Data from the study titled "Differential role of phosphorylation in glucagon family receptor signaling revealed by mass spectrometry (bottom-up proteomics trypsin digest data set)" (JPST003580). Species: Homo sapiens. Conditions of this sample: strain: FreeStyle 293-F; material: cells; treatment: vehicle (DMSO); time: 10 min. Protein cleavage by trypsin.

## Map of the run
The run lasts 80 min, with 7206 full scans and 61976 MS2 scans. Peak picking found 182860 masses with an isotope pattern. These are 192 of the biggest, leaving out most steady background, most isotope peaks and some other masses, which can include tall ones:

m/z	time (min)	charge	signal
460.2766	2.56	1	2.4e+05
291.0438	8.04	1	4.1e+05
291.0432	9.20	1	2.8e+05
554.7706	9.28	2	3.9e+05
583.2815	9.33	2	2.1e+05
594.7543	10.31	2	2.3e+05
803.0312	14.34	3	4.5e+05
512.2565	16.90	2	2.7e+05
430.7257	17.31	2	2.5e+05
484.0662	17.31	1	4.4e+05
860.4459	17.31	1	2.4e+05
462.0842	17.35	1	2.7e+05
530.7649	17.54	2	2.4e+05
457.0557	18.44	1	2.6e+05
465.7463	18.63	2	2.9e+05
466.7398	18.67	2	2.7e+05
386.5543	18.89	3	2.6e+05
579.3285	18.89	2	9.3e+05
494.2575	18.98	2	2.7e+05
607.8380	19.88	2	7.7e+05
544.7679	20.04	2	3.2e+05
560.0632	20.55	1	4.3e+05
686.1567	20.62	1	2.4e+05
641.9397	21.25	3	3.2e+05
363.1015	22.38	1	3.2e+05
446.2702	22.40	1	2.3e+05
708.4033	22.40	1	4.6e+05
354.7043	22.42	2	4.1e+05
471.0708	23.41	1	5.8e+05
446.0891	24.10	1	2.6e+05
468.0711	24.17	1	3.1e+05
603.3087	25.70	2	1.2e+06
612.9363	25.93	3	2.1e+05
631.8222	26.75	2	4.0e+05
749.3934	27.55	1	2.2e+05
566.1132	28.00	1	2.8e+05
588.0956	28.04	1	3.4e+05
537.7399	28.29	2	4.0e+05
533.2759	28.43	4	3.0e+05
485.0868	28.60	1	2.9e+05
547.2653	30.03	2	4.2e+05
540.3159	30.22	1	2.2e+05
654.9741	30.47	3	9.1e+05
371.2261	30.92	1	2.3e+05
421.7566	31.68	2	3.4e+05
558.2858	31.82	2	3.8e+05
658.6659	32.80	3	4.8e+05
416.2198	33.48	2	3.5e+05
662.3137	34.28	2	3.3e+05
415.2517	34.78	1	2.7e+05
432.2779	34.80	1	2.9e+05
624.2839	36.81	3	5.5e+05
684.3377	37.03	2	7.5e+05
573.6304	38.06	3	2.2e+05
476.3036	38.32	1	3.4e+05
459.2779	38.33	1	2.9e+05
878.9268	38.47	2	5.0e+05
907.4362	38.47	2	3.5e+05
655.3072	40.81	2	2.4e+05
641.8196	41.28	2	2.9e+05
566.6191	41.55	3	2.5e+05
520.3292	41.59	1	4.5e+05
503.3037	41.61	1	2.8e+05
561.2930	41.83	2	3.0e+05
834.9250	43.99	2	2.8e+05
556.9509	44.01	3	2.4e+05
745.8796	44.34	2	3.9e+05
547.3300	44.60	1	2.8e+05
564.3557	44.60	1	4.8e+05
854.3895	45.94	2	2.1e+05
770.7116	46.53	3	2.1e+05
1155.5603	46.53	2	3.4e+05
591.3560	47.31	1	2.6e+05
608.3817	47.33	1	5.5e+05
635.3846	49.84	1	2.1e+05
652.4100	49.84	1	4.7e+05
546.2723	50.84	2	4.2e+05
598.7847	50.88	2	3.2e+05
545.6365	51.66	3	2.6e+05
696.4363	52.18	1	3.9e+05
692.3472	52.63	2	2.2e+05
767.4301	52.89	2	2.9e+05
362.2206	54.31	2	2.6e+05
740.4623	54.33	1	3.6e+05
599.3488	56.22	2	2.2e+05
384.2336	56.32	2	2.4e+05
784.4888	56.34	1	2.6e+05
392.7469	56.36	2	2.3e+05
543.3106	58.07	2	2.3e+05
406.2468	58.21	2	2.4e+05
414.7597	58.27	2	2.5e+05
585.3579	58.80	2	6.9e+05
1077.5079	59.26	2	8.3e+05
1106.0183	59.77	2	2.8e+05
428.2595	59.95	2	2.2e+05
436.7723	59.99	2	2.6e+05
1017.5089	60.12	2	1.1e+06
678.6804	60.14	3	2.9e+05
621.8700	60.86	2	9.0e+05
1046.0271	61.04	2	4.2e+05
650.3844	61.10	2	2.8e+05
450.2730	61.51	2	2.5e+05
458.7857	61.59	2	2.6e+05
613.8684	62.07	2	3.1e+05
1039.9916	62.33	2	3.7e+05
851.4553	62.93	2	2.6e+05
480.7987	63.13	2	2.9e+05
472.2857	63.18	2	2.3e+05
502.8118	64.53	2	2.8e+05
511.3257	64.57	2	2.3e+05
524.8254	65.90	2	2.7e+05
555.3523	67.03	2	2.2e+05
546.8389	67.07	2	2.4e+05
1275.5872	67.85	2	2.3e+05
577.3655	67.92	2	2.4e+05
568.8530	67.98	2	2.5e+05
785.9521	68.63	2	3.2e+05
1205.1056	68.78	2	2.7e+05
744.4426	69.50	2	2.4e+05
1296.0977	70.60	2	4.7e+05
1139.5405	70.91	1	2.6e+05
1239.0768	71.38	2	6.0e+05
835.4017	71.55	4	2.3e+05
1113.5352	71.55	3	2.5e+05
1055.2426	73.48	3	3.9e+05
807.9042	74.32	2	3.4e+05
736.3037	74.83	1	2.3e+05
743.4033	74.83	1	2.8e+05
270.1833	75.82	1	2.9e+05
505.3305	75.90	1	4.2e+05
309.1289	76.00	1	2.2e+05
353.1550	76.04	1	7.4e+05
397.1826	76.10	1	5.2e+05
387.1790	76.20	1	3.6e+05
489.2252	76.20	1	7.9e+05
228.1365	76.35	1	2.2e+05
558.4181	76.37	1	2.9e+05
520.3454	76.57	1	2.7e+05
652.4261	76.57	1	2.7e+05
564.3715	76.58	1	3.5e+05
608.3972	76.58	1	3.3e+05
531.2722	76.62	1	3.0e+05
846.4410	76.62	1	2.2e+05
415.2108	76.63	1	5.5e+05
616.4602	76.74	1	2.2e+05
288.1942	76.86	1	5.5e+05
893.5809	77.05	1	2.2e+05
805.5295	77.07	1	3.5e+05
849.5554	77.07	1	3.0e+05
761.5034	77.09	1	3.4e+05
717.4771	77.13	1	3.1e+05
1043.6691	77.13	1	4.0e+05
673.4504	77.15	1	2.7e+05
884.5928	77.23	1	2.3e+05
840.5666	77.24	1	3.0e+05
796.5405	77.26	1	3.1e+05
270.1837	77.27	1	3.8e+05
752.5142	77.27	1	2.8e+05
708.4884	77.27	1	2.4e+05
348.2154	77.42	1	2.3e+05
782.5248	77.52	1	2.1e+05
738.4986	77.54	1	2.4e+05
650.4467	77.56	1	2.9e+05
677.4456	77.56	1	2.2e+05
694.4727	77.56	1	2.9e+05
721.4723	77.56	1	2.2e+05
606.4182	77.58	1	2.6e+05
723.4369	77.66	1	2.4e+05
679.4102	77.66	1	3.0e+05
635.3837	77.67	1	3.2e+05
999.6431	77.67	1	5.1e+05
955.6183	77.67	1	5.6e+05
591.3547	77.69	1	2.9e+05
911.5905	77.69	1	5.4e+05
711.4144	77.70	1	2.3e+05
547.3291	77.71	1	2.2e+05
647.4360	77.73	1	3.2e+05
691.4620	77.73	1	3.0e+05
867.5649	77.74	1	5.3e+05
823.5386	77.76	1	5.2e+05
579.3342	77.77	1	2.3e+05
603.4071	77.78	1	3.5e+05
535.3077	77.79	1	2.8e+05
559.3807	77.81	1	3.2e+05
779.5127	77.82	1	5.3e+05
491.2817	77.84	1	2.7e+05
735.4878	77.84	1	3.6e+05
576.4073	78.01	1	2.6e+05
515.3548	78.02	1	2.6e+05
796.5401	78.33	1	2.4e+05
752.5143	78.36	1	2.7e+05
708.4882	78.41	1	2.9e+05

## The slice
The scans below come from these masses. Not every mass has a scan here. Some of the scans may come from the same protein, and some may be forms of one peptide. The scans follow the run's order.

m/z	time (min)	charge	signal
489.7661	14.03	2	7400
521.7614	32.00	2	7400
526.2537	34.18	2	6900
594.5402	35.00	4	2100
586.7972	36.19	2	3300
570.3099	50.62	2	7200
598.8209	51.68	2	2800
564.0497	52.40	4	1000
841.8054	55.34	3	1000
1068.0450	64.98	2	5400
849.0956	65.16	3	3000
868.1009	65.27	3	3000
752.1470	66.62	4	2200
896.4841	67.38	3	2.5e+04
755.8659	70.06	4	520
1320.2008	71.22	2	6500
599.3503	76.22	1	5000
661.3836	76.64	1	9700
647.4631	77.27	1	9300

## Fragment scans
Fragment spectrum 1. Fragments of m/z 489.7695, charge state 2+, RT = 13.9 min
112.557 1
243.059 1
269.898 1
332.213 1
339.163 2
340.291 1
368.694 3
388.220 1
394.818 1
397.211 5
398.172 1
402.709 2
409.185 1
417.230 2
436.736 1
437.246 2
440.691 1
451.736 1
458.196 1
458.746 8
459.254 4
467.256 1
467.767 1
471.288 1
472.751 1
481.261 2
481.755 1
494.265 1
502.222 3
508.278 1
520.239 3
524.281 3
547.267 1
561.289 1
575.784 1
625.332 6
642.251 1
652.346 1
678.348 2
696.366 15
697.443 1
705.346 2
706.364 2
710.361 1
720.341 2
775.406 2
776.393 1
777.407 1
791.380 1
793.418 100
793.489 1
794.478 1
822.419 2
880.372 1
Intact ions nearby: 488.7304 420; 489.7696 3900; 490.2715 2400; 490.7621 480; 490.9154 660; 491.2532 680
Annotation: 793.418 is y7+ | 696.366 is y6+ | 625.332 is y5+ | 397.211 is y7++ | 520.239 is internal PATSY | 524.281 is y4+ | 775.406 is y7-H2O+ | 437.246 is y3+ | 481.261 is parent-NH3++ | 678.348 is y6-H2O+ | 402.709 is b7++ | 705.346 is b6+ | 776.393 is y7-NH3+
Putative peptide: (cam)-KPATSYVR
How sure: highly likely
Next best: K(cam)PATSYVR (less likely)
From: Large ribosomal subunit protein eL28 (RPL28, P46779)

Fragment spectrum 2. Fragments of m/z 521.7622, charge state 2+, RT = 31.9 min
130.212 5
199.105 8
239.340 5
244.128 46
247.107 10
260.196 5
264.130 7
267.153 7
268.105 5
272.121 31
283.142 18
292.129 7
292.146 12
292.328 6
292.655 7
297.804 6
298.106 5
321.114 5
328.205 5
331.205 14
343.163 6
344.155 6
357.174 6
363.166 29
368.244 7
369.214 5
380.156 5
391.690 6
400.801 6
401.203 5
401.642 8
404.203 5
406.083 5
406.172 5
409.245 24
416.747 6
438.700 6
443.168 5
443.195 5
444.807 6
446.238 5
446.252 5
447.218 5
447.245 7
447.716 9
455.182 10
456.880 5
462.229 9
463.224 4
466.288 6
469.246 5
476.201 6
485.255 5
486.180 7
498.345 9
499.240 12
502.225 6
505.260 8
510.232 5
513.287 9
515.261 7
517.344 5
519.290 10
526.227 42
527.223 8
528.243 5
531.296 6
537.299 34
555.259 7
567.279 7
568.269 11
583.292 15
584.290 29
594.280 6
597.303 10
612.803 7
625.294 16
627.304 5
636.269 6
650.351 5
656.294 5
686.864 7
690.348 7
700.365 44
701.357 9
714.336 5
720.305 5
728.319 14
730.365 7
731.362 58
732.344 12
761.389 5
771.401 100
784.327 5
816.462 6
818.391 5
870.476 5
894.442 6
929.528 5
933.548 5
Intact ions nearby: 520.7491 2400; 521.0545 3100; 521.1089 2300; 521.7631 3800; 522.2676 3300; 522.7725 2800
Annotation: 771.401 is y6+ | 244.128 is a2+ | 700.365 is y5+ | 526.227 is internal AYQY | 537.299 is y4+ | 272.121 is b2+ | 363.166 is internal AYQ | 409.245 is y3+ | 519.290 is y4-H2O+ | 343.163 is b3+ | 870.476 is y7+
Putative peptide: (cam)-DVAYQYVK
How sure: more likely than not
Next best: D(cam)VAYQYVK (less likely)
From: Single-stranded DNA-binding protein, mitochondrial (SSBP1, Q04837)

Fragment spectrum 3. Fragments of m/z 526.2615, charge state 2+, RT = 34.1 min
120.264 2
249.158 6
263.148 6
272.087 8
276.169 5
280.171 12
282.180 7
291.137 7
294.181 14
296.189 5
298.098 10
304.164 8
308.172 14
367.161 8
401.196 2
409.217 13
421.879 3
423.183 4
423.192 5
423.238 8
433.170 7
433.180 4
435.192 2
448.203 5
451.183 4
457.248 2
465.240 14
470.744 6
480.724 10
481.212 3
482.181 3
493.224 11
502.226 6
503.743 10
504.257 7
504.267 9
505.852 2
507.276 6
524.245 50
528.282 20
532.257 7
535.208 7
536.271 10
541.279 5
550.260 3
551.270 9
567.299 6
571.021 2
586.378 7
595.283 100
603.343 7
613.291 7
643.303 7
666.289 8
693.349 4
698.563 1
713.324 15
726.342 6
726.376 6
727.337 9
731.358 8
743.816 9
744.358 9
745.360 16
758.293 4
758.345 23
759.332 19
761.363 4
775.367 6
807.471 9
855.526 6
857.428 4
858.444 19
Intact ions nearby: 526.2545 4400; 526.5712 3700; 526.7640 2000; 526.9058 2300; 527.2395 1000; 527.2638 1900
Annotation: 595.283 is b5+ | 524.245 is b4+ | 758.345 is b6+ | 528.282 is y4+ | 308.172 is b2+ | 294.181 is y2+ | 409.217 is b3+ | 280.171 is a2+ | 727.337 is y6-NH3+ | 744.358 is y6+ | 643.303 is y5+ | 726.342 is y6-H2O+ | 276.169 is y2-H2O+ | 857.428 is y7+ | 451.183 is internal TDAY | 457.248 is y3+
Putative peptide: (cam)-HLTDAYFK
How sure: more likely than not
Next best: H(cam)LTDAYFK (less likely)
From: Large ribosomal subunit protein eL6 (RPL6, Q02878)

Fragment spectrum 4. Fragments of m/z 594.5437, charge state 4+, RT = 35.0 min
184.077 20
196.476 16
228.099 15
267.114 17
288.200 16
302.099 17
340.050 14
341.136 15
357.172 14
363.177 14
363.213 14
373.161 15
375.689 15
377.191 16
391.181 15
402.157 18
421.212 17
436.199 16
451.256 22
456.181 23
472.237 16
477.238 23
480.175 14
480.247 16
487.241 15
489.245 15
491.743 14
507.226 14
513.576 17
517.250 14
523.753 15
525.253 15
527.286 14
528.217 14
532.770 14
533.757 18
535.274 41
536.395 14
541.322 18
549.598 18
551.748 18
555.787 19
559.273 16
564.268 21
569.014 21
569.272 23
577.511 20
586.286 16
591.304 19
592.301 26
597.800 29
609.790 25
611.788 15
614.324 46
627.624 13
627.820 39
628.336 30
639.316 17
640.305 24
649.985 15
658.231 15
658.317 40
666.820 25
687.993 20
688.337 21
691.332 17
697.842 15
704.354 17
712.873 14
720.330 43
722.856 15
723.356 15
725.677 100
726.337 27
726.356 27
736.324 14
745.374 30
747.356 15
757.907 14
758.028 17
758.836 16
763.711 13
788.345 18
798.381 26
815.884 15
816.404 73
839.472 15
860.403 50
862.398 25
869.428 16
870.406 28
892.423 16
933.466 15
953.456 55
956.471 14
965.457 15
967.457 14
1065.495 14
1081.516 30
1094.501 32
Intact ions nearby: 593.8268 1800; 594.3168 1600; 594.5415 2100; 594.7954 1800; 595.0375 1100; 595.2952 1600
Annotation: 725.677 is y17+++ | 816.404 is y6+ | 953.456 is y7+ | 614.324 is y4+ | 658.317 is y10++ | 1081.516 is y8+ | 609.790 is y9++ | 477.238 is y7++ | 451.256 is y3+ | 288.200 is y2+ | 965.457 is y15-NH3++ | 489.245 is internal LNNF | 815.884 is b14++ | 363.177 is internal QPH
Putative peptide: SLNNFRAEQPHQHAMYYLR
How sure: almost certain
From: Insulin-degrading enzyme (IDE, P14735)

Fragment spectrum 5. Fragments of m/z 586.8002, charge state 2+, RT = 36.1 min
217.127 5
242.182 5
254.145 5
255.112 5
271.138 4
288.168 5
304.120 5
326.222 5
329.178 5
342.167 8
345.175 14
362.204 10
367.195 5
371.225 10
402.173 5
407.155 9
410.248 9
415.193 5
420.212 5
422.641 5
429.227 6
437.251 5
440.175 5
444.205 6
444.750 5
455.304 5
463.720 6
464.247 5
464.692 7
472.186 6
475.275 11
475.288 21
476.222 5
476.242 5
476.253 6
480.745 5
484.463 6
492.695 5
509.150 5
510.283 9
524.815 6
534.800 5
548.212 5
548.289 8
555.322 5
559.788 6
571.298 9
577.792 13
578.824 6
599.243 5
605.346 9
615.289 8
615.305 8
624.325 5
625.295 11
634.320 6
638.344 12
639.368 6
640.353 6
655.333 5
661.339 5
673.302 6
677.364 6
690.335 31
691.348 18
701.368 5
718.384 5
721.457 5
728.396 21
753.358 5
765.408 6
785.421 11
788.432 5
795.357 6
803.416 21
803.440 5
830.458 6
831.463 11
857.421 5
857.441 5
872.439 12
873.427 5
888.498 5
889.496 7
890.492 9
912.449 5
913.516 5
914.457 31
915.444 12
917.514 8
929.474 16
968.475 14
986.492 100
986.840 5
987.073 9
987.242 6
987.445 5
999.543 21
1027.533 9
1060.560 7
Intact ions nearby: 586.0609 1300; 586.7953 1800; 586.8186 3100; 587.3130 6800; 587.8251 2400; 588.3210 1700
Annotation: 986.492 is y9+ | 475.288 is y4+ | 929.474 is y8+ | 345.175 is y3-NH3+ | 577.792 is parent-H2O++ | 785.421 is y6+ | 362.204 is y3+ | 912.449 is y8-NH3+
Putative peptide: SVGGSFYLQSK
How sure: almost certain
From: Mitochondrial import inner membrane translocase subunit TIM16 (PAM16, Q9Y3D7) (or a close relative)

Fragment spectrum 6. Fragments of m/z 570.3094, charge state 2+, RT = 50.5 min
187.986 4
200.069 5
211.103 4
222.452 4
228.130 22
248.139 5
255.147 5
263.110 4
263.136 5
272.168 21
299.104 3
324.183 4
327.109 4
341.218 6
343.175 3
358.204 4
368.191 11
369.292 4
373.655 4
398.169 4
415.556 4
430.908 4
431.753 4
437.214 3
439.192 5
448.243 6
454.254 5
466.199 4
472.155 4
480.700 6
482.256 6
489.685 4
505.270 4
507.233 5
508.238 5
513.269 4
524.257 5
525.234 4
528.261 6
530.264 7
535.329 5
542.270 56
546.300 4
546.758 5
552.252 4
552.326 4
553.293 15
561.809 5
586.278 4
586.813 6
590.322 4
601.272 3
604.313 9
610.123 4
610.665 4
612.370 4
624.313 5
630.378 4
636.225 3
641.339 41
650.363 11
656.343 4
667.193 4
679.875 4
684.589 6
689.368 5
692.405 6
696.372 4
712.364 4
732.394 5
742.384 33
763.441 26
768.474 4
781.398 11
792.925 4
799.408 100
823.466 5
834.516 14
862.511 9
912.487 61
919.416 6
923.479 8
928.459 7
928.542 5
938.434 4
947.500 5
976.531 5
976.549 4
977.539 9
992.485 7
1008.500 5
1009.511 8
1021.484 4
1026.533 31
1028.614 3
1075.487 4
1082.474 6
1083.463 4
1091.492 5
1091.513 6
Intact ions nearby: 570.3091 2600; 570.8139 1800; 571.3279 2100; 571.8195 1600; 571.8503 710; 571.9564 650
Annotation: 799.408 is y7+ | 912.487 is y8+ | 542.270 is y4+ | 641.339 is y5+ | 742.384 is y6+ | 1026.533 is y9+ | 228.130 is b2+ | 781.398 is y7-H2O+ | 1009.511 is y9-NH3+ | 341.218 is b3+ | 482.256 is b5-NH3+ | 524.257 is y4-H2O+ | 947.500 is b9-H2O+ | 624.313 is y5-NH3+
Putative peptide: LNLGTVGFYR
How sure: almost certain
From: Puromycin-sensitive aminopeptidase (NPEPPS, P55786)

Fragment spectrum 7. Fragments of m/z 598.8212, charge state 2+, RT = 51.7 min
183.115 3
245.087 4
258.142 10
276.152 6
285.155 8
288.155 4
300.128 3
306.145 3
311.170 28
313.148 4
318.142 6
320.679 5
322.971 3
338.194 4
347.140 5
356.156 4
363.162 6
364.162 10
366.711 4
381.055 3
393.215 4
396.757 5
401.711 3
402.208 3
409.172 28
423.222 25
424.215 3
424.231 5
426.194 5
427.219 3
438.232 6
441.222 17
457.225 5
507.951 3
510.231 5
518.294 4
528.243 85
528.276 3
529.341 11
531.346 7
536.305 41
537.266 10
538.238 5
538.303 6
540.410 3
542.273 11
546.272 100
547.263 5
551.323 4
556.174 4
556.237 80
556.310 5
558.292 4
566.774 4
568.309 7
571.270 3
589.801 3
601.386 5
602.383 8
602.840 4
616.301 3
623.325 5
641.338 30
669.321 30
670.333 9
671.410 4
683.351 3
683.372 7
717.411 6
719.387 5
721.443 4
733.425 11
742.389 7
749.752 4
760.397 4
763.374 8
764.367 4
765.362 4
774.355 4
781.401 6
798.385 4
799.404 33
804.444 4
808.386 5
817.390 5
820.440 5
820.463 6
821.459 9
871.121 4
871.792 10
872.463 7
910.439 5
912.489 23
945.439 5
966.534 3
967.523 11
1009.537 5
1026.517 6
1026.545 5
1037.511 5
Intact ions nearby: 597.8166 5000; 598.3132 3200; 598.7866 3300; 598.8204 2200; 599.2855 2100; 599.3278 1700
Annotation: 799.404 is y7+ | 641.338 is y5+ | 912.489 is y8+ | 542.273 is y4+ | 285.155 is b2+ | 742.389 is y6+ | 538.303 is b5-H2O+ | 781.401 is y7-H2O+ | 438.232 is b4-NH3+ | 556.310 is b5+ | 1026.545 is y9+
Putative peptide: (cam)-LNLGTVGFYR
How sure: about even
From: Puromycin-sensitive aminopeptidase (NPEPPS, P55786), if the peptide is right

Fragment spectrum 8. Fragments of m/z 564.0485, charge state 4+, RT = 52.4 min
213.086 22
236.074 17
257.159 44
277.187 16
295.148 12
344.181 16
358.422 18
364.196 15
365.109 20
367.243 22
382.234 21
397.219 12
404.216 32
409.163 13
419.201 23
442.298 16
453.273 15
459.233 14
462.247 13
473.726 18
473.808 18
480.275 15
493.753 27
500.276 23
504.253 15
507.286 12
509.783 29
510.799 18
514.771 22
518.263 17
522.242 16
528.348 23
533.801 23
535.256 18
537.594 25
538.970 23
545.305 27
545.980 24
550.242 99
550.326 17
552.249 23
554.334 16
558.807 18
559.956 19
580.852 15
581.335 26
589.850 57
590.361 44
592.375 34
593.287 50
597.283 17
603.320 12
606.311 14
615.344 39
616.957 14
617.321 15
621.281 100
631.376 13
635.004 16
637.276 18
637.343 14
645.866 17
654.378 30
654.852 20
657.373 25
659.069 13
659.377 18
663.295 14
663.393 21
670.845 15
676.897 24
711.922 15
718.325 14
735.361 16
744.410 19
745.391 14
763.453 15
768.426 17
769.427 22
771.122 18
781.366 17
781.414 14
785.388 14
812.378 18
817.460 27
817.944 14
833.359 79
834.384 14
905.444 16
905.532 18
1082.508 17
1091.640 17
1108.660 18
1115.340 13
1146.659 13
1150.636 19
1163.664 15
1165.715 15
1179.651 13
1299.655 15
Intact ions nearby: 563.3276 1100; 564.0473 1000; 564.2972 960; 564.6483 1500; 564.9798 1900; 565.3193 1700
Annotation: 621.281 is b5+ | 550.242 is b4+ | 833.359 is b7+ | 589.850 is y10++ | 593.287 is a5+ | 257.159 is y2-H2O+ | 404.216 is y3+ | 654.378 is y11++ | 581.335 is y10-NH3++ | 500.276 is y4-NH3+ | 419.201 is b3+ | 473.726 is b8++ | 597.283 is internal PDIEAA | 645.866 is y11-NH3++ | 768.426 is y13++ | 554.334 is y9++ | 617.321 is b16+++ | 504.253 is b13+++ | 580.852 is y10-H2O++ | 718.325 is b6+
Putative peptide: DRFMAPDIEAAHRLLLEQK
How sure: almost certain
From: Histidine ammonia-lyase (HAL, P42357)

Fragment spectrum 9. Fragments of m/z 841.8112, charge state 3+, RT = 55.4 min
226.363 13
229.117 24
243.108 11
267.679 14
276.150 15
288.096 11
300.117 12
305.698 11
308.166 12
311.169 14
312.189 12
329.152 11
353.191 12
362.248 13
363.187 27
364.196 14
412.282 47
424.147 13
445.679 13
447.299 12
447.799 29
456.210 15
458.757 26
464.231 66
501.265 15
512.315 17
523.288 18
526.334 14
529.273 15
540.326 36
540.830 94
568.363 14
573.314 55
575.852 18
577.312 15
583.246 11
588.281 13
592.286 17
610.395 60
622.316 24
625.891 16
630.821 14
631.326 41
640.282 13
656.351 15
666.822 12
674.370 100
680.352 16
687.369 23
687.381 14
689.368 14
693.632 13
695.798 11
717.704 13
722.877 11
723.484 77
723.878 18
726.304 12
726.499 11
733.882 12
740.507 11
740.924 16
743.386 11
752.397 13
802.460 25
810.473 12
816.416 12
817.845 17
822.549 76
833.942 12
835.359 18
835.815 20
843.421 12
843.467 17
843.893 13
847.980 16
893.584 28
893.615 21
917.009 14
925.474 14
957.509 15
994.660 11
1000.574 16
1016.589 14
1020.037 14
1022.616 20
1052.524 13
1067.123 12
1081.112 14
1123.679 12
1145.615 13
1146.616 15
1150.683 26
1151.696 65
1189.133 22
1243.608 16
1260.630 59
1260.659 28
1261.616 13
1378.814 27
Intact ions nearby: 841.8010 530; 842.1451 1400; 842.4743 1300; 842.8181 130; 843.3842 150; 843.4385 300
Annotation: 674.370 is y6+ | 723.484 is b6+ | 822.549 is b7+ | 464.231 is y4+ | 610.395 is b5+ | 1260.630 is y11+ | 573.314 is y10++ | 540.326 is b10++ | 893.584 is b8+ | 1378.814 is b13+ | 363.187 is y3+ | 458.757 is y8++ | 1150.683 is b11+ | 802.460 is y7+ | 229.117 is internal ID | 622.316 is y11-NH3++ | 687.369 is y12++ | 1189.133 is b22++ | 835.815 is parent-H2O+++ | 1022.616 is b9+ | 575.852 is b11++ | 1243.608 is y11-NH3+ | 957.509 is y18++ | 276.150 is y2+ | 577.312 is y5+ | 656.351 is y6-H2O+ | 1146.616 is y10+ 13C | 1081.112 is b20++ | 917.009 is b17-NH3++ | 630.821 is y11++ | 362.248 is b6++ | 1145.615 is y10+ | 447.299 is b8++ | 312.189 is internal PIT | 305.698 is b5++ | 722.877 is y13++ | 243.108 is internal QN
Putative peptide: RLNIIIVAEGAIDTQNKPITSEK
How sure: almost certain
From: ATP-dependent 6-phosphofructokinase, platelet type (PFKP, Q01813)

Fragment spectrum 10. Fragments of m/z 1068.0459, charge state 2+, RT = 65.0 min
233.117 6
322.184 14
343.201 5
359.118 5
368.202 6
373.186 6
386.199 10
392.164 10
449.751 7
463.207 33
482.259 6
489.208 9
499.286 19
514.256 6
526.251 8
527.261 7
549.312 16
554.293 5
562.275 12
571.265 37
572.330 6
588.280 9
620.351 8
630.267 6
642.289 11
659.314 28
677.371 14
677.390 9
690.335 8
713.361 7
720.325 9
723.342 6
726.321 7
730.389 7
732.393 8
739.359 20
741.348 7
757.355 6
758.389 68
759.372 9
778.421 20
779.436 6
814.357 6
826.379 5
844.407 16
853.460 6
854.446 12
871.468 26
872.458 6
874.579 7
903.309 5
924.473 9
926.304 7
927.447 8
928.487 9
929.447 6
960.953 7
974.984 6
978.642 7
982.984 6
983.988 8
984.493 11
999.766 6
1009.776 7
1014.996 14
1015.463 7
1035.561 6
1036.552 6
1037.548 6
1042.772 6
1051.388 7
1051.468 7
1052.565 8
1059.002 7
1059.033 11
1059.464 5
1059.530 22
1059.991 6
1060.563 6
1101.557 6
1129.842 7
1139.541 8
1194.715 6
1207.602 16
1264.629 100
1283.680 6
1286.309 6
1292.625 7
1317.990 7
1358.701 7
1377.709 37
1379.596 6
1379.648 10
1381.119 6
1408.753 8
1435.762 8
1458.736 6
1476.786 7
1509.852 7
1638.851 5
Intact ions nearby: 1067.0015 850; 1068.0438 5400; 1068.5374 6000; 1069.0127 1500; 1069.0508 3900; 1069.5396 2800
Annotation: 1264.629 is y13+ | 758.389 is b7+ | 1377.709 is y14+ | 659.314 is b6+ | 871.468 is b8+ | 1059.530 is parent-NH3++ | 778.421 is y7+ | 499.286 is b5+ | 549.312 is y4+ | 1207.602 is y12+ | 322.184 is y2+ | 677.371 is y6+ | 854.446 is b8-NH3+ | 1059.033 is parent-H2O++ | 642.289 is b6-NH3+ | 386.199 is b4+ | 489.208 is internal TNLC(cam) | 928.487 is b9+ | 620.351 is y5+ | 1139.541 is b12-H2O+ | 741.348 is b7-NH3+ | 1476.786 is y15+ | 730.389 is y15-NH3++ | 482.259 is b5-NH3+ | 1458.736 is b15+ | 1035.561 is y10+ | 853.460 is b8-H2O+ | 982.984 is y19++
Putative peptide: GITNLC(cam)VIGGDGSLTGANLFR
How sure: about even
Next best: GITNLC(cam)VIGGDGSLTGANIFR (about even)
From: ATP-dependent 6-phosphofructokinase, platelet type (PFKP, Q01813) (or a close relative)

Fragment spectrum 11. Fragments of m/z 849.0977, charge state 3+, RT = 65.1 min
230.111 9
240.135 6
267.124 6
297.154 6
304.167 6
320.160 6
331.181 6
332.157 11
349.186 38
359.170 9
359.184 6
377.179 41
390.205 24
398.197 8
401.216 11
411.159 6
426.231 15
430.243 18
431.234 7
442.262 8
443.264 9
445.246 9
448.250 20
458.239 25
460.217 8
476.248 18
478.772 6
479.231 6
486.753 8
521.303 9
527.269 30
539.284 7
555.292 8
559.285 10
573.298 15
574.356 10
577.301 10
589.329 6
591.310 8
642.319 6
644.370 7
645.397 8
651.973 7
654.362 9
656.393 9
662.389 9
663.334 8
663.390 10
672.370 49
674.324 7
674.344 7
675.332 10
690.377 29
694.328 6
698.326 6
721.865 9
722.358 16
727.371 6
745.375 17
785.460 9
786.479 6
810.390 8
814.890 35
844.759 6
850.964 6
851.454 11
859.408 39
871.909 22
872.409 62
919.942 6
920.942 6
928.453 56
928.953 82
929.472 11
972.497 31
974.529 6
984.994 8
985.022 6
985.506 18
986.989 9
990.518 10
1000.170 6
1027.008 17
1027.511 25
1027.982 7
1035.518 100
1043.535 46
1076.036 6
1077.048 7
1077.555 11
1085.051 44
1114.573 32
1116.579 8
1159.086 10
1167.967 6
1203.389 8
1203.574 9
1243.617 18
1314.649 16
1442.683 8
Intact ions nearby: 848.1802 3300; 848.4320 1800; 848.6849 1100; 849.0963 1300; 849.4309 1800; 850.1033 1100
Annotation: 1035.518 is y19++ | 928.953 is y17++ 13C | 928.453 is y17++ | 672.370 is b7-H2O+ | 1043.535 is y9+ | 1085.051 is y20++ | 377.179 is b4+ | 859.408 is y7+ | 349.186 is a4+ | 814.890 is y15++ | 1114.573 is y10+ | 972.497 is y8+ | 527.269 is y4+ | 690.377 is b7+ | 458.239 is b5-H2O+ | 1027.511 is y19-NH3++ 13C | 390.205 is y3+ | 871.909 is y16++ | 476.248 is b5+ | 1243.617 is y11+ | 745.375 is y6+ | 1027.008 is y19-NH3++ | 1314.649 is y12+ | 559.285 is b6-H2O+ | 577.301 is b6+ | 721.865 is y13++ | 359.170 is b4-H2O+ | 662.389 is a7+ | 785.460 is b8-H2O+ | 230.111 is b3+ | 984.994 is y18++ | 486.753 is y8++ | 442.262 is internal TLLN | 674.344 is y5+ | 974.529 is b10+ | 727.371 is y6-H2O+ | 320.160 is internal TAF | 919.942 is y17-NH3++ | 1076.036 is y20-H2O++
Putative peptide: GTAFVTLLNGEQAEAAINAFHQSR
How sure: almost certain
From: Isoform 2 of Ribonucleoprotein PTB-binding 1 (RAVER1, Q8IY67-2) (or a close relative)

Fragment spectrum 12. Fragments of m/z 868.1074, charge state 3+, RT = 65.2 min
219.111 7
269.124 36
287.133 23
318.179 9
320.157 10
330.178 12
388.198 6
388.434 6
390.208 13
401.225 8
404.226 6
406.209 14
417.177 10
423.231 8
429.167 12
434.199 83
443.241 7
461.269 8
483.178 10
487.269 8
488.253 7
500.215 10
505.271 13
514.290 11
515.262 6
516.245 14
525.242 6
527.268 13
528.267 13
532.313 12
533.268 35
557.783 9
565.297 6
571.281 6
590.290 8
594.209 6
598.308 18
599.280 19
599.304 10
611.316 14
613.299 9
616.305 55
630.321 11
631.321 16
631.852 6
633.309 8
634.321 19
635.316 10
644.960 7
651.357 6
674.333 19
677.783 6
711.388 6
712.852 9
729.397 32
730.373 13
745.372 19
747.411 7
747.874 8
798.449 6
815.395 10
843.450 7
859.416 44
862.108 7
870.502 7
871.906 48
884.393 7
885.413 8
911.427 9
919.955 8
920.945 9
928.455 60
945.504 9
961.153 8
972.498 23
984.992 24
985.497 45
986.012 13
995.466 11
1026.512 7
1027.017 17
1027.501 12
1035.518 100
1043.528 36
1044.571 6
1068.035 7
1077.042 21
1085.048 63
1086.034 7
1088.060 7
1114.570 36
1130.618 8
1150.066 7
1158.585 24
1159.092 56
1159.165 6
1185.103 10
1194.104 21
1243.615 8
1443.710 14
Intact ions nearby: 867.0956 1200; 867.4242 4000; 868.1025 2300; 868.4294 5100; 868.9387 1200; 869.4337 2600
Annotation: 1035.518 is y19++ | 434.199 is b4+ | 1085.048 is y20++ | 928.455 is y17++ | 1159.092 is y21++ 13C | 616.305 is b6-H2O+ | 871.906 is y16++ | 985.497 is y18++ 13C | 859.416 is y7+ | 1043.528 is y9+ | 269.124 is b3-H2O+ | 1114.570 is y10+ | 533.268 is b5+ | 729.397 is b7-H2O+ | 984.992 is y18++ | 1158.585 is y21++ | 972.498 is y8+ | 287.133 is b3+ | 1194.104 is y22++ | 745.372 is y6+ | 674.333 is y5+ | 634.321 is b6+ | 1027.017 is y19-NH3++ | 406.209 is a4+ | 505.271 is a5+ | 527.268 is y4+ | 390.208 is y3+ | 320.157 is internal TAF | 1185.103 is y22-H2O++ | 318.179 is internal AFV | 557.783 is y10++ | 613.299 is y11-H2O++ | 712.852 is y13-H2O++ | 1243.615 is y11+ | 747.411 is b7+ | 1026.512 is y9-NH3+ | 862.108 is parent-H2O+++ | 219.111 is internal AF | 1150.066 is y21-NH3++ | 515.262 is b5-H2O+
Putative peptide: (cam)-GTAFVTLLNGEQAEAAINAFHQSR
How sure: about even
From: Isoform 2 of Ribonucleoprotein PTB-binding 1 (RAVER1, Q8IY67-2) (or a close relative), if the peptide is right

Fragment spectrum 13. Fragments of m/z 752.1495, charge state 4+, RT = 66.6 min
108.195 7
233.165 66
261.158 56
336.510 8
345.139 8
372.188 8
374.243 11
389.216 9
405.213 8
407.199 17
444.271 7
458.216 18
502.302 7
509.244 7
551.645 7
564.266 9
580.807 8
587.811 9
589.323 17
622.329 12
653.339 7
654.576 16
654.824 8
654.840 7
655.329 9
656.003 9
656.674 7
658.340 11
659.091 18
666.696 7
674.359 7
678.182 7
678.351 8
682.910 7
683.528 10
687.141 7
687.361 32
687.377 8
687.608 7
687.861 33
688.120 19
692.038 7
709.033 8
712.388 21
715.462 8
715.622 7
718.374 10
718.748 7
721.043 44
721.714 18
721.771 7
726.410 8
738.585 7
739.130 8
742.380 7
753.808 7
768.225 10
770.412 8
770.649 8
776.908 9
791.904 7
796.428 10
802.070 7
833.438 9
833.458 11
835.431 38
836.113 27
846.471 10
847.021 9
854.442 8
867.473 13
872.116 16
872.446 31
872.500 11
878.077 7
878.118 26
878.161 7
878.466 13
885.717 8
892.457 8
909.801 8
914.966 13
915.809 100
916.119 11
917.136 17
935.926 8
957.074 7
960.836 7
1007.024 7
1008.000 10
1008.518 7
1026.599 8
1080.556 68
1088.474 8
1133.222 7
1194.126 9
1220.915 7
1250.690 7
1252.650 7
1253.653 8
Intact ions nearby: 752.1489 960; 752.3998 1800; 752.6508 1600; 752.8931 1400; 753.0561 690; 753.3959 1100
Annotation: 915.809 is y23+++ | 1080.556 is y18++ | 233.165 is a2+ | 261.158 is b2+ | 835.431 is b14++ | 878.118 is y22+++ | 712.388 is y12++ | 589.323 is b5+ | 407.199 is y3+ | 914.966 is y15++ | 833.458 is b21+++ | 374.243 is b3+ | 718.374 is b6+ | 846.471 is b7+ | 656.003 is y16+++ | 776.908 is y13++ | 833.438 is y14++ | 580.807 is b10-NH3++ | 345.139 is internal QSE | 709.033 is b18+++ | 502.302 is b4+ | 791.904 is b13++ | 1252.650 is y21++
Putative peptide: FIIQSEKPPHYLESRVEAFLITMEK
How sure: almost certain
From: Insulin-degrading enzyme (IDE, P14735)

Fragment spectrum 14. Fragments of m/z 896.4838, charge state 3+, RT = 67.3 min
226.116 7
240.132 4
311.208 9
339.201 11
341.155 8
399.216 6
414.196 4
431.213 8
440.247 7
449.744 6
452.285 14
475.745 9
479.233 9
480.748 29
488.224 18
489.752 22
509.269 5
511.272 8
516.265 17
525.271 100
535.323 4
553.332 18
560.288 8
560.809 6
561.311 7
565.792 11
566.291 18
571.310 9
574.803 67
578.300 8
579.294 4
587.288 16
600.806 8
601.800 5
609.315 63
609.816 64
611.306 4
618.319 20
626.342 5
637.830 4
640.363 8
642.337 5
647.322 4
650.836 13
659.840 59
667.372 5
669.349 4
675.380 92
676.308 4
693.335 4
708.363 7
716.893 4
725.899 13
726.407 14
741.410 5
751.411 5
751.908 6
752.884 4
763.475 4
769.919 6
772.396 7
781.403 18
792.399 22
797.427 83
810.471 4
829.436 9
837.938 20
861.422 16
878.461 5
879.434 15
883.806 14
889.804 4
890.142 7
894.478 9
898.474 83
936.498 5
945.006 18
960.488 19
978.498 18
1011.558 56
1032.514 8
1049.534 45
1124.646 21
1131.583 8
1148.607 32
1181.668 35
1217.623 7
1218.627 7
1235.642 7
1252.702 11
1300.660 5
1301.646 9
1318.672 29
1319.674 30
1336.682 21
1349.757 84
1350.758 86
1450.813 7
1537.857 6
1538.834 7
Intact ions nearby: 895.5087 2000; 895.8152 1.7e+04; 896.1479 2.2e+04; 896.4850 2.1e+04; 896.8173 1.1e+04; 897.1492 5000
Annotation: nothing assigned
Putative peptide: no reliable match

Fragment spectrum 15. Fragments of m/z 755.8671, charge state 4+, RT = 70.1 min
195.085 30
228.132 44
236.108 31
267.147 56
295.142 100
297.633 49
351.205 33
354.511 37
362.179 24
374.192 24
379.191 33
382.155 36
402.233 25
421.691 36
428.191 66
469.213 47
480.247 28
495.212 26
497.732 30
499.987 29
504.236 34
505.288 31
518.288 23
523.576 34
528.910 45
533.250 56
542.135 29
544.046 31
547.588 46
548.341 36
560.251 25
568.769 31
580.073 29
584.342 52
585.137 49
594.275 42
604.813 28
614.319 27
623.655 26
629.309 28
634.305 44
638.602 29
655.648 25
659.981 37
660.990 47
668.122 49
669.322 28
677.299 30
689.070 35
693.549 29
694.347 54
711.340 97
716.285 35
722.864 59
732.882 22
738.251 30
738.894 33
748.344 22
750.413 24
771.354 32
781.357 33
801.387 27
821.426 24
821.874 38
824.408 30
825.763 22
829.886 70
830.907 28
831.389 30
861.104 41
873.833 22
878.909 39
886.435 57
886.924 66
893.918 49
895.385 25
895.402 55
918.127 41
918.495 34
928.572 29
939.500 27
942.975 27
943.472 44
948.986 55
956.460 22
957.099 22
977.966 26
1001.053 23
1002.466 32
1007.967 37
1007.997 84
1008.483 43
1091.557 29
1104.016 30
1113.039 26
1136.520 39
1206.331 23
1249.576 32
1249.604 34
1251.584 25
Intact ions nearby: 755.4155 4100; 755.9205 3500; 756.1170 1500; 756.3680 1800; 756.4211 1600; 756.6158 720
Annotation: 295.142 is b2+ | 829.886 is y15++ | 886.435 is y16++ | 267.147 is a2+ | 943.472 is y17++ 13C | 594.275 is b5+ | 1136.520 is b9+ | 1249.604 is b10+ | 1249.576 is y11-NH3+ | 669.322 is y12++ | 801.387 is y14++ | 942.975 is y17++
Putative peptide: FFMPAWNLEIIGTYAQTEMGHGTHLR
How sure: highly likely
From: Isoform 2 of Peroxisomal acyl-coenzyme A oxidase 1 (ACOX1, Q15067-2) (or a close relative)

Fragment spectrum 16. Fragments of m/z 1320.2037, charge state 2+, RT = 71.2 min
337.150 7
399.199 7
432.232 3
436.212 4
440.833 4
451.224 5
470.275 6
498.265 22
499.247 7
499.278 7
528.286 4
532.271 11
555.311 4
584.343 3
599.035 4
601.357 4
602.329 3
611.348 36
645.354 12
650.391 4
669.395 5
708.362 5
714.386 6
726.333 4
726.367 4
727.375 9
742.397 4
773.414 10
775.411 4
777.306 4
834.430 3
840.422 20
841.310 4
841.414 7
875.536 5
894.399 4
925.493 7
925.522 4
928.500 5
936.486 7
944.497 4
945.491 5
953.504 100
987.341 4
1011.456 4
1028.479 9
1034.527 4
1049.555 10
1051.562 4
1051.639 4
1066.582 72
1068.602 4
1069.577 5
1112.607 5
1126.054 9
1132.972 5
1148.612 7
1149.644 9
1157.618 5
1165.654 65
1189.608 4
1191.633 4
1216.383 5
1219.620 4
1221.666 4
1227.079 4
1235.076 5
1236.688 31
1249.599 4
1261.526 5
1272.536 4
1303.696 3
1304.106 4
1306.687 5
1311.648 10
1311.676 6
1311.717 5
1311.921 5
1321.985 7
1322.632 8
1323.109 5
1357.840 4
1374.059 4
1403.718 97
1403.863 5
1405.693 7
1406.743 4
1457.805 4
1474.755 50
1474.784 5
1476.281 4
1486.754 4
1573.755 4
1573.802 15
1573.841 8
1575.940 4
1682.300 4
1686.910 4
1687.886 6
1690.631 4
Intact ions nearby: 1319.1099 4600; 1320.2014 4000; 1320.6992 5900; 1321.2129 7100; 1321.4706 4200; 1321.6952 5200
Annotation: 953.504 is b8+ | 1403.718 is y12+ | 1066.582 is b9+ | 1165.654 is b10+ | 1474.755 is y13+ | 611.348 is b5+ | 1236.688 is b11+ | 498.265 is b4+ | 840.422 is b7+ | 645.354 is y5+ | 532.271 is y4+ | 1049.555 is b9-NH3+ | 773.414 is y6+ | 1573.841 is y14+ | 1148.612 is y9+ | 936.486 is b8-NH3+ | 399.199 is b3+ | 470.275 is a4+ | 1311.676 is parent-NH3++ | 708.362 is b6-H2O+ | 1474.784 is b14-NH3+ | 1112.607 is y20-NH3++ | 726.367 is b6+ | 1686.910 is y15+
Putative peptide: (cam)-INNVIDNLIVAPGTFEVQIEEVR
How sure: more likely than not
From: Interleukin enhancer-binding factor 2 (ILF2, Q12905), if the peptide is right

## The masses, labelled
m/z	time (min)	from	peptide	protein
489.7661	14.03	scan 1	(cam)-KPATSYVR (site uncertain)	RPL28
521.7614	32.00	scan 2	(cam)-DVAYQYVK (site uncertain)	SSBP1
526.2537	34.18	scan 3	(cam)-HLTDAYFK (site uncertain)	RPL6
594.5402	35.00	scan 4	SLNNFRAEQPHQHAMYYLR	IDE
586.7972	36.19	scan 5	SVGGSFYLQSK	PAM16 (or a close relative)
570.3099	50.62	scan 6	LNLGTVGFYR	NPEPPS
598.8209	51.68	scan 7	(cam)-LNLGTVGFYR (only a guess)	NPEPPS, if the peptide is right
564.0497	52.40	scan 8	DRFMAPDIEAAHRLLLEQK	HAL
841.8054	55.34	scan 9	RLNIIIVAEGAIDTQNKPITSEK	PFKP
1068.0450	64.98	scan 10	GITNLC(cam)VIGGDGSLTGANLFR (I or L uncertain)	PFKP (or a close relative)
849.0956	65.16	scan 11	GTAFVTLLNGEQAEAAINAFHQSR	RAVER1 (or a close relative)
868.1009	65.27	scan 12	(cam)-GTAFVTLLNGEQAEAAINAFHQSR (only a guess)	RAVER1 (or a close relative), if the peptide is right
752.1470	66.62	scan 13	FIIQSEKPPHYLESRVEAFLITMEK	IDE
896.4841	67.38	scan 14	unlabelled	-
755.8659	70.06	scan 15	FFMPAWNLEIIGTYAQTEMGHGTHLR	ACOX1 (or a close relative)
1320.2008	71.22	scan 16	(cam)-INNVIDNLIVAPGTFEVQIEEVR (uncertain)	ILF2, if the peptide is right
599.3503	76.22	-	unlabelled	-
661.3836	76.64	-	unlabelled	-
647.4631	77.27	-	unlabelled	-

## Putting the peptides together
- Scans 4 and 13: 2 peptides of Insulin-degrading enzyme (IDE, P14735). These scans cover residues 669-687 and 848-872 of its 1019 residues.
- Scans 9 and 10: 2 peptides of ATP-dependent 6-phosphofructokinase, platelet type (PFKP, Q01813). These scans cover residues 118-138 and 265-287 of its 784 residues. 1 of the peptides could also come from a close relative.